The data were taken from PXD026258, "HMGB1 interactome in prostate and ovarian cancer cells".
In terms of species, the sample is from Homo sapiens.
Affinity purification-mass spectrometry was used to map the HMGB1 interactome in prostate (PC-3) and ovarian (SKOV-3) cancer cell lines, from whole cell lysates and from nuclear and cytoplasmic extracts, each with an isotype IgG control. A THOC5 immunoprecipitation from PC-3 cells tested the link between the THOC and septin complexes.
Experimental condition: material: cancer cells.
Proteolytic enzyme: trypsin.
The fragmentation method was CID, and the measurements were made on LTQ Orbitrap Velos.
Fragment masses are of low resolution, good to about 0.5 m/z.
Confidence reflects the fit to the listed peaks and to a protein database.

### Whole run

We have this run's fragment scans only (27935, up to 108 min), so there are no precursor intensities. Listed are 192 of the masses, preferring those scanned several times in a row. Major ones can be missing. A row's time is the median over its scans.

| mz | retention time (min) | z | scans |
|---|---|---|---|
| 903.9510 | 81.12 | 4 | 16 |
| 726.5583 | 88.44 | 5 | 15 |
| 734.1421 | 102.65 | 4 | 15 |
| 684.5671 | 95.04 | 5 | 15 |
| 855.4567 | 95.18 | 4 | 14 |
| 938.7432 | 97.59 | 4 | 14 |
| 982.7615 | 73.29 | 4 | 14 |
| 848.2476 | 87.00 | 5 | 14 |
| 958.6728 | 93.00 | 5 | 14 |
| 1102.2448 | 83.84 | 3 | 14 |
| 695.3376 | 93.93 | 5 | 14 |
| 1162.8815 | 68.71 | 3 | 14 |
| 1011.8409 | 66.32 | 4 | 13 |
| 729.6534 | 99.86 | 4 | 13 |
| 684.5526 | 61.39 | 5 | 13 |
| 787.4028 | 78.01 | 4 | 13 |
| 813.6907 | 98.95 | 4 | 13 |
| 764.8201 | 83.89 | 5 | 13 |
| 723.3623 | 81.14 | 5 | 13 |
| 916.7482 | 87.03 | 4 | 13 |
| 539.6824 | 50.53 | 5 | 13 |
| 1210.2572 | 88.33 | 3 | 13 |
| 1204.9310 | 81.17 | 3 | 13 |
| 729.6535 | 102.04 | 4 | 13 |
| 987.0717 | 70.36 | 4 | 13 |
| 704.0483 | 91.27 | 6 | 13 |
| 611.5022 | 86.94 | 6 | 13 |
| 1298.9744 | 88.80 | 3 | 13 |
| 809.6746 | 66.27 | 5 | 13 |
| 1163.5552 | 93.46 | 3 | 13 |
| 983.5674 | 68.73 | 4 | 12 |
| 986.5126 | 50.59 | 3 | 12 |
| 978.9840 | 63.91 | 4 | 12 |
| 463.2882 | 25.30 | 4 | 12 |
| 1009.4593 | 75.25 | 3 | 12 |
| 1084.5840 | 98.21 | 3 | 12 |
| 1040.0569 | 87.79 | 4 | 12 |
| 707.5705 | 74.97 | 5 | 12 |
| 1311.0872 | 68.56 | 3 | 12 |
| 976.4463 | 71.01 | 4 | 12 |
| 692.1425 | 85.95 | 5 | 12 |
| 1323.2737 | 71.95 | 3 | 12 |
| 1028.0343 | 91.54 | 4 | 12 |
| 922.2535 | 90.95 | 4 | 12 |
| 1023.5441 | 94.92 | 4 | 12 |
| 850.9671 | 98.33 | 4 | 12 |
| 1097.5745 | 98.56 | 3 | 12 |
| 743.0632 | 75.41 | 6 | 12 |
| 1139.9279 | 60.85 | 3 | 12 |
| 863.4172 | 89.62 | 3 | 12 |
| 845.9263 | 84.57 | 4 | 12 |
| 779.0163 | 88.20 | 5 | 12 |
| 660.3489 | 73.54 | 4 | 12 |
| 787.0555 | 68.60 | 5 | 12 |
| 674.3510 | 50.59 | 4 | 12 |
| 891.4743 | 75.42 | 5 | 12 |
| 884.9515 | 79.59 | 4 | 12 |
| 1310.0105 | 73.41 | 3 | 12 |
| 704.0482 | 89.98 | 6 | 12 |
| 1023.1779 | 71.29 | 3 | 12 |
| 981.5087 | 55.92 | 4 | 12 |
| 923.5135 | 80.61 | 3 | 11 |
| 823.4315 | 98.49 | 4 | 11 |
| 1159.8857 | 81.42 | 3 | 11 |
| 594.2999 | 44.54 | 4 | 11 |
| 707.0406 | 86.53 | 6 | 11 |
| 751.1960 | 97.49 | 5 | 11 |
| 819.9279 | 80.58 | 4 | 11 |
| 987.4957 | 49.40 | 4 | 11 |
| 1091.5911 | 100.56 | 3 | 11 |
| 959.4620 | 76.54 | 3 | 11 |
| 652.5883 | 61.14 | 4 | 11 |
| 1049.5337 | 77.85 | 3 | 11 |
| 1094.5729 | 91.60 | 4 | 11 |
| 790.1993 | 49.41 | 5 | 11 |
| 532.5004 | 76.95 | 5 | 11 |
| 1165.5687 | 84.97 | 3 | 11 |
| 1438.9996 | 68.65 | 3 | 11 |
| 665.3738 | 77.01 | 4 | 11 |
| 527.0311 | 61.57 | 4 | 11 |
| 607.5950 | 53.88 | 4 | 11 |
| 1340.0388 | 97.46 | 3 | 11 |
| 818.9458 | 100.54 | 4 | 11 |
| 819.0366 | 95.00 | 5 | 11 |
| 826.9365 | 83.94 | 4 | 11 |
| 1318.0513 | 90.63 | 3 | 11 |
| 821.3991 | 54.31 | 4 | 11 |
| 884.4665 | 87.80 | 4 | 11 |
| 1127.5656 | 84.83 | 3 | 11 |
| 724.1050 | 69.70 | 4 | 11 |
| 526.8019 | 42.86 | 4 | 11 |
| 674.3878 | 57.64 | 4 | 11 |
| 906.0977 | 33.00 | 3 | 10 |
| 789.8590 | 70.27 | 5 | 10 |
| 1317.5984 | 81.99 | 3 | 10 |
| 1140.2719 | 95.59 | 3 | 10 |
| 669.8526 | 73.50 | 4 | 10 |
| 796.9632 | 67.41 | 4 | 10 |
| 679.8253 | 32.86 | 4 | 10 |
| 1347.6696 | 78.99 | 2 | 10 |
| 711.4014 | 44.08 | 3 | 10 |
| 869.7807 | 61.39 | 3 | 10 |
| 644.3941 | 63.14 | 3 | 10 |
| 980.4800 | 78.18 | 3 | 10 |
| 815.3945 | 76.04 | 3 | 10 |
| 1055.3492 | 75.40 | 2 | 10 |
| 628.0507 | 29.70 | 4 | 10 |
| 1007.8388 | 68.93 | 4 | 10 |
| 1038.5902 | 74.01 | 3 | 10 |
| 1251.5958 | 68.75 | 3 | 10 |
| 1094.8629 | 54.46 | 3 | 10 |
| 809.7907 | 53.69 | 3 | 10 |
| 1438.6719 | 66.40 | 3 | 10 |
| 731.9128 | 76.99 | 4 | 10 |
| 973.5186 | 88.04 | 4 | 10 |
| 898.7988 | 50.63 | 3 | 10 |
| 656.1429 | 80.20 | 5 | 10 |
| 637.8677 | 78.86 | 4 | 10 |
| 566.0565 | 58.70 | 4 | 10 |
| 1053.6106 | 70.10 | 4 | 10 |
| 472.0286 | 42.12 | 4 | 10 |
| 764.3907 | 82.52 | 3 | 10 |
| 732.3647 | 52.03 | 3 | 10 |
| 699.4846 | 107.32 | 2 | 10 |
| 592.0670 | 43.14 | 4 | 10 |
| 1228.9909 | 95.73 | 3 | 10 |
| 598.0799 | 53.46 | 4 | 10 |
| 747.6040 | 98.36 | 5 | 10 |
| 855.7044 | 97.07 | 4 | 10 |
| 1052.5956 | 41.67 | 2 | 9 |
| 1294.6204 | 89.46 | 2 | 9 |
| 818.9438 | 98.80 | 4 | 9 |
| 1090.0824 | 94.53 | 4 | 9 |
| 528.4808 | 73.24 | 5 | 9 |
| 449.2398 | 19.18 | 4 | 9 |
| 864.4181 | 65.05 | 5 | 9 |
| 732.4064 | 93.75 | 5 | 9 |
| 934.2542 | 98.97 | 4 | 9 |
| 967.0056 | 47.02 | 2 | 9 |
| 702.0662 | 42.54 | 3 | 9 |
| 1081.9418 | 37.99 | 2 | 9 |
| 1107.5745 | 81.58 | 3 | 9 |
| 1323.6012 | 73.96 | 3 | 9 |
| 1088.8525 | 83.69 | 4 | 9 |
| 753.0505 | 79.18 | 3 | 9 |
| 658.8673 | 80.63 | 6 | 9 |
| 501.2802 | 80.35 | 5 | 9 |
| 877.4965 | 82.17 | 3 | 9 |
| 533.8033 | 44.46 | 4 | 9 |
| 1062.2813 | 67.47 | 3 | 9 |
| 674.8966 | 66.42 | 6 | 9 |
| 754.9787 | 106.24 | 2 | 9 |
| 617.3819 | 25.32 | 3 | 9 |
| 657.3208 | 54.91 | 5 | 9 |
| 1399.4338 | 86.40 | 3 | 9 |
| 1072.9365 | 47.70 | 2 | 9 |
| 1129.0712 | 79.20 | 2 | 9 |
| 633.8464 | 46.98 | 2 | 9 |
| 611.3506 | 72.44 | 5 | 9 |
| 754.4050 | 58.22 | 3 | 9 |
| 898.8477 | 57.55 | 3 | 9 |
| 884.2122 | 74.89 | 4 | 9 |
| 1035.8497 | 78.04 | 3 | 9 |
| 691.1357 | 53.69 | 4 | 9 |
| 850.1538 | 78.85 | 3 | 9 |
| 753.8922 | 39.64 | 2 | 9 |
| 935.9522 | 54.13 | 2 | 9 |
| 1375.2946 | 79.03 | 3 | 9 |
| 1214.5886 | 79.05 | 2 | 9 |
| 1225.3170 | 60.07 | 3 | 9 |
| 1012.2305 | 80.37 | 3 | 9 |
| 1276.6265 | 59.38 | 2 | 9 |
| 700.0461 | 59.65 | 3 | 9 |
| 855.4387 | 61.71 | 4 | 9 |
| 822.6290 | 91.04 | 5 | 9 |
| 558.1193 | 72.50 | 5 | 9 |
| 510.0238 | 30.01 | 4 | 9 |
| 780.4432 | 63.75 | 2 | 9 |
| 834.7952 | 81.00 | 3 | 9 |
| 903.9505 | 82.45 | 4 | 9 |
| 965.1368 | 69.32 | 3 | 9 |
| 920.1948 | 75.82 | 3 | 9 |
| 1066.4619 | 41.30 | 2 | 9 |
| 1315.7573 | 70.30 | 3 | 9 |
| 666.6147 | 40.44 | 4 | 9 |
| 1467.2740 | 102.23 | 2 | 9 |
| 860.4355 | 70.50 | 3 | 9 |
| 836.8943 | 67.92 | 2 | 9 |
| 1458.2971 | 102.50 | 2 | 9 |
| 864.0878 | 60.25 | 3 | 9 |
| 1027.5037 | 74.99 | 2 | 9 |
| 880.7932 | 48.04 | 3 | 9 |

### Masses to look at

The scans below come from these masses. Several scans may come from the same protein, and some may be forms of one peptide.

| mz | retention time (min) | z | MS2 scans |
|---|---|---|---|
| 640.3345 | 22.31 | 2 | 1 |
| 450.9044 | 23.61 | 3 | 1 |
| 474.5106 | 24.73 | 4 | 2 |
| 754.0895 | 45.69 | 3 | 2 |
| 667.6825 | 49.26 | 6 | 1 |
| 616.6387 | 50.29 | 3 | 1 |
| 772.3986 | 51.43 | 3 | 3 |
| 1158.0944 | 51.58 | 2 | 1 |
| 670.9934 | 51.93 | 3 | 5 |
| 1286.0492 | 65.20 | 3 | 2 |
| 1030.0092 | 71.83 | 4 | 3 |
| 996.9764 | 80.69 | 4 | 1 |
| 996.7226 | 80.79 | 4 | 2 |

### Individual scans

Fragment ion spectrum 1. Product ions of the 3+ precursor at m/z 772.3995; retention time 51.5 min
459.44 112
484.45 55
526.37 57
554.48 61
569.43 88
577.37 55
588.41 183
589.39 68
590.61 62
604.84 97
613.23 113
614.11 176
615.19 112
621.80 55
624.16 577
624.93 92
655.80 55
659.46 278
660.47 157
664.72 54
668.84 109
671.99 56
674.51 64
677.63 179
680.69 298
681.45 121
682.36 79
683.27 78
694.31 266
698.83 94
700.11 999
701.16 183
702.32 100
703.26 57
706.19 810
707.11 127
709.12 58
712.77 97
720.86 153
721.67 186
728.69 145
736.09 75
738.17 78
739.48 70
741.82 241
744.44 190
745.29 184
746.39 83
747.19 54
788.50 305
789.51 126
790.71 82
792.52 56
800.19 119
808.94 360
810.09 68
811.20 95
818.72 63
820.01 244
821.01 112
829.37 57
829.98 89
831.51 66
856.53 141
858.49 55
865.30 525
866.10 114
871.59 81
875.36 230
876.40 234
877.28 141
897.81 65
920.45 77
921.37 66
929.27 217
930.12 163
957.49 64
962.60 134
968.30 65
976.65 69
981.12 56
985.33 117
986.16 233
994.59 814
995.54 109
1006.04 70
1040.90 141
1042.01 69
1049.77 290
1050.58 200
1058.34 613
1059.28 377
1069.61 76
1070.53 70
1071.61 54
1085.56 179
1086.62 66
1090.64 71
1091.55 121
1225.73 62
Identified fragments: y4 = 459.44, y5 = 588.41, y6 = 659.46, y7 = 788.50, y8 = 875.36, y9 = 962.60, y10 = 1090.64, y11^2 = 624.16, y12^2 = 680.69, y13^2 = 744.44, y15^2 = 865.30, y18^2 = 1058.34, y18^3 = 706.19, b9 = 1069.61, b10 = 1225.73, b11^2 = 677.63, b12^2 = 720.86, b18^2 = 1049.77, y8-NH3 = 858.49, b14-H2O^2 = 820.01, y5 M+1 = 589.39, y6 M+1 = 660.47, y7 M+1 = 789.51
Potential peptides:
#1 SIQEELQQLRQSSEAEIQAK [high, 99%]

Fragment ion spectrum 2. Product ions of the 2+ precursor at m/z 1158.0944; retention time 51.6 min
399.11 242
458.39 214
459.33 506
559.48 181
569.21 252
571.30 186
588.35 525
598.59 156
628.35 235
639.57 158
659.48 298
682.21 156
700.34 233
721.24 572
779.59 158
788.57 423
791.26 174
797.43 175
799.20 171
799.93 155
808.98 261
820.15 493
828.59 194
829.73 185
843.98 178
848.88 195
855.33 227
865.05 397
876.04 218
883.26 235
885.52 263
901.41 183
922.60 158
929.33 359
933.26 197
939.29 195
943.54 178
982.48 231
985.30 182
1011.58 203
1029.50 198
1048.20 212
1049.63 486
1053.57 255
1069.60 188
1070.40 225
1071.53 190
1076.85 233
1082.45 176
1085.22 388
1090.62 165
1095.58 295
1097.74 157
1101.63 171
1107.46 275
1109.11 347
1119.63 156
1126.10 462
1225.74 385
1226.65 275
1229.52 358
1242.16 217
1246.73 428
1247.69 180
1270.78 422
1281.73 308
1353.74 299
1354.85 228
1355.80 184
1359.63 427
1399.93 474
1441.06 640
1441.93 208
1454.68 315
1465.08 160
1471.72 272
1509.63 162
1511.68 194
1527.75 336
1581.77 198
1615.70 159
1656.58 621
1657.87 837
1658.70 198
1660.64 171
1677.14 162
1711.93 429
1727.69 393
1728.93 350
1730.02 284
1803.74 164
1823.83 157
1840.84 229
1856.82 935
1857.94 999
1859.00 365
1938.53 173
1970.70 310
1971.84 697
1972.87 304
Same neutral mass as scan 1, at another charge and at about the same time. The peaks in common include scan 1's b9, b10, y4, y5, y6, y7, y10 and y15^2.
Identified fragments: y4 = 459.33, y5 = 588.35, y6 = 659.48, y7 = 788.57, y10 = 1090.62, y11 = 1246.73, y12 = 1359.63, y14 = 1615.70, y15 = 1728.93, y15^2 = 865.05, y16 = 1857.94, b4 = 458.39, b6 = 700.34, b7 = 828.59, b9 = 1069.60, b10 = 1225.74, b11 = 1353.74, b13 = 1527.75, b15 = 1727.69, b16 = 1856.82, b19^2 = 1085.22, y5-NH3 = 571.30, b5-H2O = 569.21, b6-H2O = 682.21, b8-NH3 = 939.29, y16^2 or b16^2 = 929.33, b10 M+1 = 1226.65, y11 M+1 = 1247.69, b11 M+1 = 1354.85, y15 M+1 = 1730.02, y16 M+1 = 1859.00
Potential peptides:
#1 SIQEELQQLRQSSEAEIQAK [high, 99%]

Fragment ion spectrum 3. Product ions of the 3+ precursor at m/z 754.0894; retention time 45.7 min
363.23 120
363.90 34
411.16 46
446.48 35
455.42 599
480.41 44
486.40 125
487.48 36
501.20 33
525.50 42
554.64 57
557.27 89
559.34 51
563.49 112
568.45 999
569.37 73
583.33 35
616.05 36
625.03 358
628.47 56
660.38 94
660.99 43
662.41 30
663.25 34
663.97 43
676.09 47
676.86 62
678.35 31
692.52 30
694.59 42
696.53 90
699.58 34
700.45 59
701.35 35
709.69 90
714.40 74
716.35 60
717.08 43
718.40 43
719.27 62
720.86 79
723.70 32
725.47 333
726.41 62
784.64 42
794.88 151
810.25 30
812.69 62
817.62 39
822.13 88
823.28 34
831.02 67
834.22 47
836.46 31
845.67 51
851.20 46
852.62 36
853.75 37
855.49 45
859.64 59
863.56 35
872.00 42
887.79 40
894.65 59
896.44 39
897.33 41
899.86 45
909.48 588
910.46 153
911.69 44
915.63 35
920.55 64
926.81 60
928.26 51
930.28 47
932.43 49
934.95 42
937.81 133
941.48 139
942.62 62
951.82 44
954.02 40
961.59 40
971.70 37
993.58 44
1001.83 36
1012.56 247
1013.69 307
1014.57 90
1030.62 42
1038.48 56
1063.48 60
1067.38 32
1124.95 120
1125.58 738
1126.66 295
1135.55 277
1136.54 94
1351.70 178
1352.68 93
Identified fragments: y4 = 486.40, y5 = 557.27, y7 = 725.47, y7^2 = 363.23, y9 = 909.48, y9^2 = 455.42, y10 = 1038.48, y11 = 1135.55, y11^2 = 568.45, y12^2 = 625.03, y13^2 = 660.38, y20^2 = 1030.62, b9 = 941.48, b10 = 1012.56, b11 = 1125.58, b11^2 = 563.49, b13 = 1351.70, y4 M+1 = 487.48, y7 M+1 = 726.41, y9 M+1 = 910.46, b9 M+1 = 942.62, b11 M+1 = 1126.66, y11 M+1 = 1136.54, b13 M+1 = 1352.68
Potential peptides:
#1 LSAEAEKVLALPEPSPAAPTLR [high, 99%]

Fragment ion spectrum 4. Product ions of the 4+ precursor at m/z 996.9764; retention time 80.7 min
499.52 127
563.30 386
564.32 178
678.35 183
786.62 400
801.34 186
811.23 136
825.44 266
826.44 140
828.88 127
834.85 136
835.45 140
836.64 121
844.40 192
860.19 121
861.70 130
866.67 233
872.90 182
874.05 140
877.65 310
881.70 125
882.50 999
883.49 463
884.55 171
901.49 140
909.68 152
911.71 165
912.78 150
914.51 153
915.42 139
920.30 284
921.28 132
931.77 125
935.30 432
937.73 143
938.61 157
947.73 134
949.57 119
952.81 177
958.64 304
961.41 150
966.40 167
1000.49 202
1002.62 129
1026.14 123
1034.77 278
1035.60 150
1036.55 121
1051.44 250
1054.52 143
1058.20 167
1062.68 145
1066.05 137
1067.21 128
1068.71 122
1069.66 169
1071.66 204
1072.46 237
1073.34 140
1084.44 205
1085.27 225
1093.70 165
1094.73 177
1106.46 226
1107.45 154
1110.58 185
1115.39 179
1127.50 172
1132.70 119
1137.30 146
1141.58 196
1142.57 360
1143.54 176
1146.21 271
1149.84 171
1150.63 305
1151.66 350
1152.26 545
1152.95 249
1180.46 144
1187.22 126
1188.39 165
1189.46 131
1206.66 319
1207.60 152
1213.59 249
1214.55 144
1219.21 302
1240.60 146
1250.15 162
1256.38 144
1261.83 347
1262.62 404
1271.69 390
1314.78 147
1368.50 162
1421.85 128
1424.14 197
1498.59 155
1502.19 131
Identified fragments: y4 = 563.30, y5 = 678.35, y6 = 825.44, y7 = 882.50, y9 = 1110.58, y11 = 1368.50, y17^2 = 1084.44, y19^2 = 1206.66, y29^3 = 1152.26, y32^3 = 1261.83, b8 = 901.49, b9 = 1000.49, b10 = 1071.66, b11 = 1142.57, b12 = 1213.59, b13 = 1314.78, b15^2 = 786.62, b19^2 = 1058.20, b20^2 = 1115.39, b25^3 = 958.64, y4 M+1 = 564.32, y6 M+1 = 826.44, y7 M+1 = 883.49, b11 M+1 = 1143.54, b12 M+1 = 1214.55
Potential peptides:
#1 SLESLHSFVAAATKELMWLNEKEEEEVGFDWSDR as its M+2 isotope [fairly high, 85%]
#2 SLESLHSFVAAATKELMWLN(deam)EKEEEEVGFDWSDR as its M+1 isotope [very low, 15%]
Deamidation and a 13C precursor both add about 1 Da.

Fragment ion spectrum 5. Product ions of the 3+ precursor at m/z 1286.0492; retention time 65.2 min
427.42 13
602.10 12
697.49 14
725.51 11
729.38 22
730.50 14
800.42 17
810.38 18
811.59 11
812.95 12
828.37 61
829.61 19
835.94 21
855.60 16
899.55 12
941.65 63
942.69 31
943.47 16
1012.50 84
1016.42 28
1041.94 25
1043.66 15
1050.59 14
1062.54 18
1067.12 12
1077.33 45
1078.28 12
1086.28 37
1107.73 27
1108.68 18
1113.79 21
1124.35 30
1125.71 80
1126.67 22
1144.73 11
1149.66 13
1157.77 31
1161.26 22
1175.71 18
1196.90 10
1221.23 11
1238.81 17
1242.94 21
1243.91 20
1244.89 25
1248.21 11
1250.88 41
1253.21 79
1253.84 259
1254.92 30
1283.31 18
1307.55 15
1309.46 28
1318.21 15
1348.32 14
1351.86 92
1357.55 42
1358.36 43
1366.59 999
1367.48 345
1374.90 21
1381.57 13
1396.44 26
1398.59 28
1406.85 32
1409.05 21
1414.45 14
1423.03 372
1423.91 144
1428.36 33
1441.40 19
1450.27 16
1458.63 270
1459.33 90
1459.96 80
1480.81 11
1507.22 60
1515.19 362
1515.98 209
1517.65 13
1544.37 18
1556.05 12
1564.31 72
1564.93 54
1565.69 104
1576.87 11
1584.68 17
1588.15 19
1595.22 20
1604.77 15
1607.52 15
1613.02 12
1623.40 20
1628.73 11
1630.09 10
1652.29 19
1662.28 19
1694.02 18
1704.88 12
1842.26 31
Relative to scan 3, the neutral mass is about 1595.88 Da heavier. Recurring here: scan 3's b9, b10, b11 and b13. Moved by the same mass, divided by the ion's charge: that scan's y7^2 to 1161.26 (y21^2 here), y9^2 to 1253.21 (y23^2 here), y11^2 to 1366.59 (y25^2 here), y12^2 to 1423.03 (y26^2 here), y13^2 to 1458.63 (y27^2 here).
Identified fragments: y18^2 = 1041.94, y19^2 = 1077.33, y21^2 = 1161.26, y23^2 = 1253.21, y23^3 = 835.94, y25^2 = 1366.59, y26^2 = 1423.03, y27^2 = 1458.63, y28^2 = 1515.19, y29^2 = 1564.31, y30^3 = 1086.28, b7 = 729.38, b8 = 828.37, b9 = 941.65, b10 = 1012.50, b11 = 1125.71, b13 = 1351.86, b11-H2O = 1107.73, b7 M+1 = 730.50, b11-H2O M+1 = 1108.68, b11 M+1 = 1126.67
Potential peptides:
#1 LSAEAEKVLALPEPSPAAPTLRSELELTLGKLEQVR [fairly high, 90%]

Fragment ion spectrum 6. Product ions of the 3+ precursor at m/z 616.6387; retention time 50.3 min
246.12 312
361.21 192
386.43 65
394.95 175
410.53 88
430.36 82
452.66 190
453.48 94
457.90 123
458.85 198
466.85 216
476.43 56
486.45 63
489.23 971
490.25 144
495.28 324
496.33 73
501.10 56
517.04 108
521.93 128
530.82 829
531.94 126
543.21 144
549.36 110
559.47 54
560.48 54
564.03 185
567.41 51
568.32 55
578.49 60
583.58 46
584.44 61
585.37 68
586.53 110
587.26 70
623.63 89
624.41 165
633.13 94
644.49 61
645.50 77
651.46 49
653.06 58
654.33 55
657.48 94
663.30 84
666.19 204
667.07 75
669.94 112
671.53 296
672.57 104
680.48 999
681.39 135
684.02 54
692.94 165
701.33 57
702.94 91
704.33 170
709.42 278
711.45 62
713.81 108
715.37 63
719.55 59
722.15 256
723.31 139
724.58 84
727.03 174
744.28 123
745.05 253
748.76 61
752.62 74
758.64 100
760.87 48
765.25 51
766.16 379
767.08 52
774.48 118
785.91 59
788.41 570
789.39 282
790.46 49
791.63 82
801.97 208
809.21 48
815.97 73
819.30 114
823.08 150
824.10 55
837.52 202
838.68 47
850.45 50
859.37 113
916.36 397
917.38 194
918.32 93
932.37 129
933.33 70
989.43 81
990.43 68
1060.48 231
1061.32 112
Identified fragments: y2 = 246.12, y3 = 361.21, y4 = 489.23, y6 = 788.41, y7 = 859.37, y7^2 = 430.36, y8 = 916.36, y8^2 = 458.85, y10^2 = 564.03, b7 = 819.30, b8 = 932.37, b8^2 = 466.85, b9 = 989.43, b9^2 = 495.28, b10 = 1060.48, b10^2 = 530.82, b12^2 = 680.48, b13^2 = 744.28, b14^2 = 801.97, b15^2 = 837.52, b8-H2O^2 = 457.90, y4 M+1 = 490.25, y6 M+1 = 789.39, y8 M+1 = 917.38, b8 M+1 = 933.33, b10 M+1 = 1061.32
Potential peptides:
#1 YRESADPLGAWLQDAR [high, 99%]

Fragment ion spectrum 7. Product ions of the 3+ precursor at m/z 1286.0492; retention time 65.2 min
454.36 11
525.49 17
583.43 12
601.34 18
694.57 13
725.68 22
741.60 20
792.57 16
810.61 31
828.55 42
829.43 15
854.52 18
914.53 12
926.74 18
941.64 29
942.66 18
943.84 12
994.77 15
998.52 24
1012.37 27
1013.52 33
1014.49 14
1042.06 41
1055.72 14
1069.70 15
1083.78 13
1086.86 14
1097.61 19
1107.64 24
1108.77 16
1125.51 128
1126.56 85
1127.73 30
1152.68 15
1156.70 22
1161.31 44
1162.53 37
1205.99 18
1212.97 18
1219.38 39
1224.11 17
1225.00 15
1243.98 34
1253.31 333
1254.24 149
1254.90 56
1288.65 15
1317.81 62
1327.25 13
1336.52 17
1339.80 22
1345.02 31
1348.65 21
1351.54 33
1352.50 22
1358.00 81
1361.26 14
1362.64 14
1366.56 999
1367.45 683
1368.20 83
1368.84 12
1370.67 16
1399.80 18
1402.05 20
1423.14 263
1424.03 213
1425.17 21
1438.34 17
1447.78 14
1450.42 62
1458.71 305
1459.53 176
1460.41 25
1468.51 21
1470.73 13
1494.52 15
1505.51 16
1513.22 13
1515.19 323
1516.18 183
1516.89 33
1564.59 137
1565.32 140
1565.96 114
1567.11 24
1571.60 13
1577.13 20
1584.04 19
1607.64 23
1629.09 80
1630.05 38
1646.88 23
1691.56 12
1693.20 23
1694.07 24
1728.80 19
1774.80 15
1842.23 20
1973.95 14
Same precursor as scan 5 and at about the same time. The peaks in common include that scan's b11, y21^2, y23^2, y25^2, y26^2, y27^2, y28^2 and y29^2.
Identified fragments: y10 = 1156.70, y21^2 = 1161.31, y23^2 = 1253.31, y24^2 = 1317.81, y25^2 = 1366.56, y26^2 = 1423.14, y27^2 = 1458.71, y28^2 = 1515.19, y29^2 = 1564.59, y31^2 = 1693.20, b8 = 828.55, b9 = 941.64, b11 = 1125.51, b11-H2O = 1107.64, b11-H2O M+1 = 1108.77, b11 M+1 = 1126.56
Potential peptides:
#1 LSAEAEKVLALPEPSPAAPTLRSELELTLGKLEQVR [fairly high, 90%]

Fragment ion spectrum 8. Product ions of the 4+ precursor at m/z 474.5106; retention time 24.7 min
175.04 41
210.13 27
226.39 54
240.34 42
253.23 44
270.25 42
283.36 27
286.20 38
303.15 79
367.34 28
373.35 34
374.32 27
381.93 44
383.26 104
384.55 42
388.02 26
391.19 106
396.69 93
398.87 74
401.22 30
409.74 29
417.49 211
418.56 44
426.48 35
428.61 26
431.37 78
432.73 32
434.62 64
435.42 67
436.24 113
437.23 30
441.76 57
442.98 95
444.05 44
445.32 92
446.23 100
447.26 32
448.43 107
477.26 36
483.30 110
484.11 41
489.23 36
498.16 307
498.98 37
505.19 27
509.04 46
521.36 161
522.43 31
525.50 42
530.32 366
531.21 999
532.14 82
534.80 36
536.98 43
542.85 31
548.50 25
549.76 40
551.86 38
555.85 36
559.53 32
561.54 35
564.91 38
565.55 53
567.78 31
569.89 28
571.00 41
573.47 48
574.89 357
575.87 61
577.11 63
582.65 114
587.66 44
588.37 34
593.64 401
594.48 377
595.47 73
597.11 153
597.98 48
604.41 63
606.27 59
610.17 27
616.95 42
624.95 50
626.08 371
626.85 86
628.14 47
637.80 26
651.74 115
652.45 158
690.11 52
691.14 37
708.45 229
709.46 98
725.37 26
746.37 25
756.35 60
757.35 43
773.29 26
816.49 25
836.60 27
Identified fragments: y1 = 175.04, y2 = 303.15, y4 = 477.26, y5 = 606.27, y7^2 = 417.49, y9^2 = 530.32, y10^3 = 396.69, y11^2 = 651.74, b2 = 270.25, b3 = 383.26, b7 = 836.60, b8^2 = 483.30, y9-H2O^2 = 521.36, b6 or y12^2 = 708.45
Potential peptides:
#1 LRLPLDKEPARECAQR [fairly high, 90%]

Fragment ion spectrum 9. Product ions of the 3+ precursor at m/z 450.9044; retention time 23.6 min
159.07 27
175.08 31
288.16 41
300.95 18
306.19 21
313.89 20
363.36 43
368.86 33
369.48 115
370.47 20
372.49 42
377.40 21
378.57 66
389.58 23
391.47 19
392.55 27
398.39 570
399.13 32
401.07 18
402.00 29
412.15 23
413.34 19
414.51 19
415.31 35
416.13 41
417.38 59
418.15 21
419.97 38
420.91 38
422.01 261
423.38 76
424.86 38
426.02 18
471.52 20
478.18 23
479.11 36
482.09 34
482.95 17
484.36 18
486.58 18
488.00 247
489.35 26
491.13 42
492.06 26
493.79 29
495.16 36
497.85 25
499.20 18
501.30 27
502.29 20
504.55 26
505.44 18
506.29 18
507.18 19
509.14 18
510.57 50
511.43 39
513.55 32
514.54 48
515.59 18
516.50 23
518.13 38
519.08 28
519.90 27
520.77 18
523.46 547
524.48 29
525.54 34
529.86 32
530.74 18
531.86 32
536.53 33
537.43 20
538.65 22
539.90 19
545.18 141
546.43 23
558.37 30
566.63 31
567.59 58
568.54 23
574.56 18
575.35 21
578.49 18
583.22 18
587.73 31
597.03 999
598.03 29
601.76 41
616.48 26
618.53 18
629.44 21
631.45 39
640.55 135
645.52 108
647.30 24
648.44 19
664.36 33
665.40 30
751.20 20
Identified fragments: y1 = 175.08, y4 = 545.18, y8^2 = 488.00, y9^2 = 523.46, y10^2 = 597.03, y10^3 = 398.39, y11^2 = 640.55, b2 = 159.07, b3 = 306.19
Potential peptides:
#1 ASFAEKTAQLER [high, 99%]

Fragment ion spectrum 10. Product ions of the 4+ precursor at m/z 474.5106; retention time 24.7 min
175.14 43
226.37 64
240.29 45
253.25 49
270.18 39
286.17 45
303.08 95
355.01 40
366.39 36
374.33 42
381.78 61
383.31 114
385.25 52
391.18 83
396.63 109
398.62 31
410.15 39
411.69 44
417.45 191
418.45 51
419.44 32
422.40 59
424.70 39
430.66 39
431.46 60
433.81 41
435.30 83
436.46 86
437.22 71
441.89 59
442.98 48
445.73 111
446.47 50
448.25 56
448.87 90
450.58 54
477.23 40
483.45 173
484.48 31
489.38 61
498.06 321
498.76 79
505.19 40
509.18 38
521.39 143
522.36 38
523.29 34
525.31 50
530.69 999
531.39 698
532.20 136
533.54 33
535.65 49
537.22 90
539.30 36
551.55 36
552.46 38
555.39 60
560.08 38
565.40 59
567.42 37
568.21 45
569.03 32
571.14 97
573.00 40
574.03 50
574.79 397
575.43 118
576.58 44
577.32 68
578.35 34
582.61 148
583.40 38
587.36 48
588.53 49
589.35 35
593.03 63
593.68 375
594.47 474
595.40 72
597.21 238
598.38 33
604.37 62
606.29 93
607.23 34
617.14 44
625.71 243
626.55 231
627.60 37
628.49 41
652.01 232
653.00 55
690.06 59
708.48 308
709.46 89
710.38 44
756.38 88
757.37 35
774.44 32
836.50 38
Same precursor as scan 8 and at about the same time. The peaks in common include that scan's y1, y2, y4, y5, y7^2, y9^2, y10^3 and y11^2.
Identified fragments: y1 = 175.14, y2 = 303.08, y3 = 374.33, y4 = 477.23, y5 = 606.29, y7^2 = 417.45, y9^2 = 530.69, y10^2 = 594.47, y10^3 = 396.63, y11^2 = 652.01, y11^3 = 435.30, b2 = 270.18, b3 = 383.31, b7 = 836.50, b8^2 = 483.45, b15^3 = 574.79, y9-H2O^2 = 521.39, b5-H2O = 575.43, b6 or y12^2 = 708.48, b5-H2O M+1 = 576.58, y5 M+1 = 607.23
Potential peptides:
#1 LRLPLDKEPARECAQR [fairly high, 90%]

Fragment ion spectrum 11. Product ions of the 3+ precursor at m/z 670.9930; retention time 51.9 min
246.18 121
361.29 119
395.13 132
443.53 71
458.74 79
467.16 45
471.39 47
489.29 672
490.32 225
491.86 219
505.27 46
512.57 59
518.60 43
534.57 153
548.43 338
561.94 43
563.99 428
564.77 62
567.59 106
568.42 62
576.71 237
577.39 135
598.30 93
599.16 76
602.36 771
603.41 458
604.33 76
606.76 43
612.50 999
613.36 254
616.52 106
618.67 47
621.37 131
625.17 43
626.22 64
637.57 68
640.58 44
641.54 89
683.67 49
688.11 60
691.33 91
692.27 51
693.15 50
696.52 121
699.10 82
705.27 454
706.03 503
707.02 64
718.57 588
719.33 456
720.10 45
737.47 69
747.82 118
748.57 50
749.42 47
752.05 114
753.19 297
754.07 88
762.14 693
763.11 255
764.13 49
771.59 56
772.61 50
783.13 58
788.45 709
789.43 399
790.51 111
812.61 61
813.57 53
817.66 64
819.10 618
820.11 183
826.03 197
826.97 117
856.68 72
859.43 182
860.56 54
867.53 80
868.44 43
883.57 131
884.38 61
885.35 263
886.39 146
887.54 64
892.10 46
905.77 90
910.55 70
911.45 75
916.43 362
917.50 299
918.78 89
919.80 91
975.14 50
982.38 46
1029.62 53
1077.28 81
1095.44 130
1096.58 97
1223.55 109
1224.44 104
Against scan 6, this peptide measures about 163.06 Da heavier. Shared peaks include that scan's y2, y3, y4, y6, y7, y8, y8^2 and y10^2. Shifted by that mass, divided by the ion's charge: scan 6's b7 to 982.38 (b8 here), b8 to 1095.44 (b9 here), b8^2 to 548.43 (b9^2 here), b9^2 to 576.71 (b10^2 here), b10 to 1223.55 (b11 here).
Identified fragments: y2 = 246.18, y3 = 361.29, y4 = 489.29, y5 = 602.36, y6 = 788.45, y7 = 859.43, y8 = 916.43, y8^2 = 458.74, y9 = 1029.62, y10^2 = 563.99, y11^2 = 621.37, b7 = 885.35, b8 = 982.38, b8^2 = 491.86, b9 = 1095.44, b9^2 = 548.43, b10^2 = 576.71, b11 = 1223.55, b11^2 = 612.50, b12^2 = 705.27, b13^2 = 762.14, b14^2 = 826.03, b15^2 = 883.57, b12-H2O^2 = 696.52, y4 M+1 = 490.32, y6 M+1 = 789.43, y7 M+1 = 860.56, b7 M+1 = 886.39, b9 M+1 = 1096.58, b11 M+1 = 1224.44
Potential peptides:
#1 YYRESADPLGAWLQDAR [high, 99%]

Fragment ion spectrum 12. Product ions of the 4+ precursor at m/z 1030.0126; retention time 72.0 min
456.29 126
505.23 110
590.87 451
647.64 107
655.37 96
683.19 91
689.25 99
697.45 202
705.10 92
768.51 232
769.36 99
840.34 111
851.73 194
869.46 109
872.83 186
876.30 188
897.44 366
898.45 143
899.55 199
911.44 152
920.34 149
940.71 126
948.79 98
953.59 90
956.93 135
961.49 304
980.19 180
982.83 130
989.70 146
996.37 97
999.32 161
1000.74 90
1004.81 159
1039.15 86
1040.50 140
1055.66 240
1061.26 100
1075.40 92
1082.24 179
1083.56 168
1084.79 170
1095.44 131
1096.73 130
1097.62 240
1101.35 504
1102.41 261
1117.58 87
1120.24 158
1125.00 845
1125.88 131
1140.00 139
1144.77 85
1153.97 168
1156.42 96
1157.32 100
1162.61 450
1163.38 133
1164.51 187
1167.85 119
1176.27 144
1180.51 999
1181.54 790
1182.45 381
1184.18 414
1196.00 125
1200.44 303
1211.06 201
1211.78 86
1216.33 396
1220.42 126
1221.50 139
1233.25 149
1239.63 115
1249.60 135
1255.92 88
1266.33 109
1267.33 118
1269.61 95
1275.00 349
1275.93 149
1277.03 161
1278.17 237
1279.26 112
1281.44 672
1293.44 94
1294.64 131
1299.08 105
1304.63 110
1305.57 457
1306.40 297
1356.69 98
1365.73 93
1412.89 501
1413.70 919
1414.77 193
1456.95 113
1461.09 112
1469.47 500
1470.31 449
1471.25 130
Identified fragments: y4 = 456.29, y6 = 697.45, y7 = 768.51, y8 = 897.44, y9 = 996.37, y10 = 1083.56, y11 = 1180.51, y11^2 = 590.87, b17^2 = 1055.66, b20^2 = 1184.18, b21^2 = 1277.03, b22^2 = 1305.57, b24^2 = 1412.89, b25^2 = 1469.47, y31^3 or y11-H2O = 1162.61, y7 M+1 = 769.36, y8 M+1 = 898.45, y11 M+1 = 1181.54
Potential peptides:
#1 YLQDLLAWVEENQHRVDGAEWGVDLPSVEAQLGSHR [high, 99%]

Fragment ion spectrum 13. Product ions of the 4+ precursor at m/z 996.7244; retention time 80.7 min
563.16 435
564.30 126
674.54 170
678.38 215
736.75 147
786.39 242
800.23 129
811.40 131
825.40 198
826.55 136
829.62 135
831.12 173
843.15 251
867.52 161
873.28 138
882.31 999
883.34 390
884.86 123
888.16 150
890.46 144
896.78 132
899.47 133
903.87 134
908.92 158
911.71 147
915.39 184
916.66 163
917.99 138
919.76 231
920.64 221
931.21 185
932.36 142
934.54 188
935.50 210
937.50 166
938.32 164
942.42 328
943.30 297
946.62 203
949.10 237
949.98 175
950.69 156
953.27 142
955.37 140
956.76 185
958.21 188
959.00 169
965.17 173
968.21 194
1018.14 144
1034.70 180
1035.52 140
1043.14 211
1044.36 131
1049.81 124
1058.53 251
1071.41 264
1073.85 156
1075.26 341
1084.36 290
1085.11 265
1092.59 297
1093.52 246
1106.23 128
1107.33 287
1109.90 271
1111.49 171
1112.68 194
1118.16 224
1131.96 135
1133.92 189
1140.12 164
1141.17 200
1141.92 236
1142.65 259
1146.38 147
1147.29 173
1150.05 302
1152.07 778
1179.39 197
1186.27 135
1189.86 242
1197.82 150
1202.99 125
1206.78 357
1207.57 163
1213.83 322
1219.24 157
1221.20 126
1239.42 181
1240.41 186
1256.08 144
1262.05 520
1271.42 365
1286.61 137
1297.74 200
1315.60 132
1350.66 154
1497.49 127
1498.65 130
Identified fragments: y4 = 563.16, y5 = 678.38, y6 = 825.40, y7 = 882.31, y10 = 1239.42, y12 = 1497.49, y17^2 = 1084.36, y18^2 = 1150.05, y19^2 = 1206.78, y20^2 = 1271.42, y29^3 = 1152.07, b10 = 1071.41, b11 = 1142.65, y20-H2O^2 or y32^3 = 1262.05, y4 M+1 = 564.30, y7 M+1 = 883.34, y12 M+1 = 1498.65
Potential peptides:
#1 SLESLHSFVAAATKELMWLNEKEEEEVGFDWSDR as its M+1 isotope [fairly high, 95%]

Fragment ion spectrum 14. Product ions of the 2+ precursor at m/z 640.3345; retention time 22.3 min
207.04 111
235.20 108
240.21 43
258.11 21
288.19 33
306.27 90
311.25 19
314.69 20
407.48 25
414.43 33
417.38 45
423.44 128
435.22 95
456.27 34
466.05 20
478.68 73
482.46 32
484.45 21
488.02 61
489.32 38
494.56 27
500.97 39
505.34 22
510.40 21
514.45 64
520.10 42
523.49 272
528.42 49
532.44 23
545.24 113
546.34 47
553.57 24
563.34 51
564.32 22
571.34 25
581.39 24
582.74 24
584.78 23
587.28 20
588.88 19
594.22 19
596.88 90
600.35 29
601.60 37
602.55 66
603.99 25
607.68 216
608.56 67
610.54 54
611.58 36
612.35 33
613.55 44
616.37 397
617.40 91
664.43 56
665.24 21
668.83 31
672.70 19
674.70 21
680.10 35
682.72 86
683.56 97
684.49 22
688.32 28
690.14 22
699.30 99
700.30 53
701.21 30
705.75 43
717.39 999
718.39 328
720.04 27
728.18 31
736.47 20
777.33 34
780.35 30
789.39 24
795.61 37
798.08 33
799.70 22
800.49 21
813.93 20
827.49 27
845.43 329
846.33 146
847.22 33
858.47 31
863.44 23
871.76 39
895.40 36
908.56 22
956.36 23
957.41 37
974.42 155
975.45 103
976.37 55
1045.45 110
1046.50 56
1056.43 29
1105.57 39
Compared with scan 9, this peptide measures about 71.04 Da lighter. The peaks in common include scan 9's y9^2 and y10^2. Shifted by that mass: scan 9's b3 to 235.20 (b2 here).
Identified fragments: y5 = 616.37, y6 = 717.39, y7 = 845.43, y8 = 974.42, y9 = 1045.45, y9^2 = 523.49, y10^2 = 596.88, b2 = 235.20, b3 = 306.27, b4 = 435.22, b5 = 563.34, b6 = 664.43, b8 = 863.44, b10 = 1105.57, y6-H2O = 699.30, y7-H2O = 827.49, b3-H2O = 288.19, a2 = 207.04, y7^2 or b8-H2O^2 = 423.44, y4 or b5-H2O = 545.24, b5 M+1 = 564.32, y5 M+1 = 617.40, b6 M+1 = 665.24, y6 M+1 = 718.39, y7 M+1 = 846.33, y8 M+1 = 975.45, y9 M+1 = 1046.50
Potential peptides:
#1 SFAEKTAQLER [high, 99%]

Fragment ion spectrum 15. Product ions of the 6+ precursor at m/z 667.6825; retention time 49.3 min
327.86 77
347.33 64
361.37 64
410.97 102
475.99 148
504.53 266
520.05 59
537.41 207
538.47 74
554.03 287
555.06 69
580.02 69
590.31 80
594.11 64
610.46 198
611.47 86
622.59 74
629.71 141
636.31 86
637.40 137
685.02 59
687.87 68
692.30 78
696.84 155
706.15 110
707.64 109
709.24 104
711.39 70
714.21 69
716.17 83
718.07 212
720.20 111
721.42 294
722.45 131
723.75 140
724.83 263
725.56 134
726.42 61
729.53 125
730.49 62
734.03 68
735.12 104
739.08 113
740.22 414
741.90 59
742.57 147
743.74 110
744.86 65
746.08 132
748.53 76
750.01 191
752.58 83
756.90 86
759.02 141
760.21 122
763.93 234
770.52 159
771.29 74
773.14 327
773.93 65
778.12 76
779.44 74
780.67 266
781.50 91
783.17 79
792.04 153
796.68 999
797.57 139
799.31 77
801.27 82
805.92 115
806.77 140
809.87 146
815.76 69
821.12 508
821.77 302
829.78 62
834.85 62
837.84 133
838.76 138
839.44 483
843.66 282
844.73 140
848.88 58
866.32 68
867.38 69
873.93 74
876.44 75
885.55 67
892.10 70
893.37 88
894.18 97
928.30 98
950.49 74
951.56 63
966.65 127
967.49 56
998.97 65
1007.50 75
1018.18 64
Identified fragments: y8 = 950.49, y9 = 1007.50, y21^3 = 773.14, b5 = 537.41, b7 = 721.42, b8^2 = 410.97, b13^2 = 729.53, b15^2 = 843.66, y5-H2O = 636.31, b5 M+1 = 538.47, b7 M+1 = 722.45
Potential peptides:
#1 GRLPLLAVCDYKQVEVTVHKGDECQLVGPAQPSHWK [fairly high, 90%]

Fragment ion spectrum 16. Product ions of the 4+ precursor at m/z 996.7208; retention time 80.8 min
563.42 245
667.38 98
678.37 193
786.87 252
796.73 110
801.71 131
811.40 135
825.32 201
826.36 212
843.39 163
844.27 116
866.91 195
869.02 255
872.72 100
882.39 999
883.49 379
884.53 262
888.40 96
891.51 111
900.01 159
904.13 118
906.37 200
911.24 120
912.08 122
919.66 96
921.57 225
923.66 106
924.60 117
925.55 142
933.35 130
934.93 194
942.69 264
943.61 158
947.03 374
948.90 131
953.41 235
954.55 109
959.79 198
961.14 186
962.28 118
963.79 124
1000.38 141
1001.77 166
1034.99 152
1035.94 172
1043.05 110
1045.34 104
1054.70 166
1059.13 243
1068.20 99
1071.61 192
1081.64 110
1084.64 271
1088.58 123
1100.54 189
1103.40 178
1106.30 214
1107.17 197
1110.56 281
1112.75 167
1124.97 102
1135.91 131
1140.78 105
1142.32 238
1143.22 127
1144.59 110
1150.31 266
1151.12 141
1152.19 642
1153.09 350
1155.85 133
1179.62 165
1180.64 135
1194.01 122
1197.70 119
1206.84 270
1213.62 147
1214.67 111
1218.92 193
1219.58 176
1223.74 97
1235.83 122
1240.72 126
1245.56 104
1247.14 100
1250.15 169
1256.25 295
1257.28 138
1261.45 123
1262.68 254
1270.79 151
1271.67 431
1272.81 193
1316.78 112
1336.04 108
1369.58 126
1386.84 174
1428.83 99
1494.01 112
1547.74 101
Identified fragments: none made
Potential peptides: no confident match

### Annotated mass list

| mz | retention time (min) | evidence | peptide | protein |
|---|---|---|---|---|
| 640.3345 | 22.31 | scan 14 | SFAEKTAQLER | PLEC |
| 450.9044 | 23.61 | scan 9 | ASFAEKTAQLER | PLEC |
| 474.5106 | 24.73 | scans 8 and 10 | LRLPLDKEPARECAQR | PLEC |
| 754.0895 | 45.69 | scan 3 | LSAEAEKVLALPEPSPAAPTLR | PLEC |
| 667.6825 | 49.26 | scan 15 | GRLPLLAVCDYKQVEVTVHKGDECQLVGPAQPSHWK | PLEC |
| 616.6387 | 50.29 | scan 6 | YRESADPLGAWLQDAR | PLEC |
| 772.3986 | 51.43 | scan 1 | SIQEELQQLRQSSEAEIQAK | PLEC |
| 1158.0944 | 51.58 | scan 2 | SIQEELQQLRQSSEAEIQAK | PLEC |
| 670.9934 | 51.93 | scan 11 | YYRESADPLGAWLQDAR | PLEC |
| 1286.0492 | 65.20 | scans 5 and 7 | LSAEAEKVLALPEPSPAAPTLRSELELTLGKLEQVR | PLEC |
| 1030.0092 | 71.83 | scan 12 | YLQDLLAWVEENQHRVDGAEWGVDLPSVEAQLGSHR | PLEC |
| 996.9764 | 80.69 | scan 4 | SLESLHSFVAAATKELMWLNEKEEEEVGFDWSDR as its M+2 isotope | PLEC |
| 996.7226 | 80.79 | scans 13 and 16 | SLESLHSFVAAATKELMWLNEKEEEEVGFDWSDR as its M+1 isotope | PLEC |

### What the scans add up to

- Scans 1, 2, 3, 4, 5, 6, 7, 8, 9, 10, 11, 12, 13, 14 and 15: 11 peptides of Plectin (PLEC, Q15149). These scans cover residues 661-696, 751-784, 942-977, 1144-1159, 1180-1215, 1348-1364, 1554-1573 and 1720-1731 of its 4684 residues.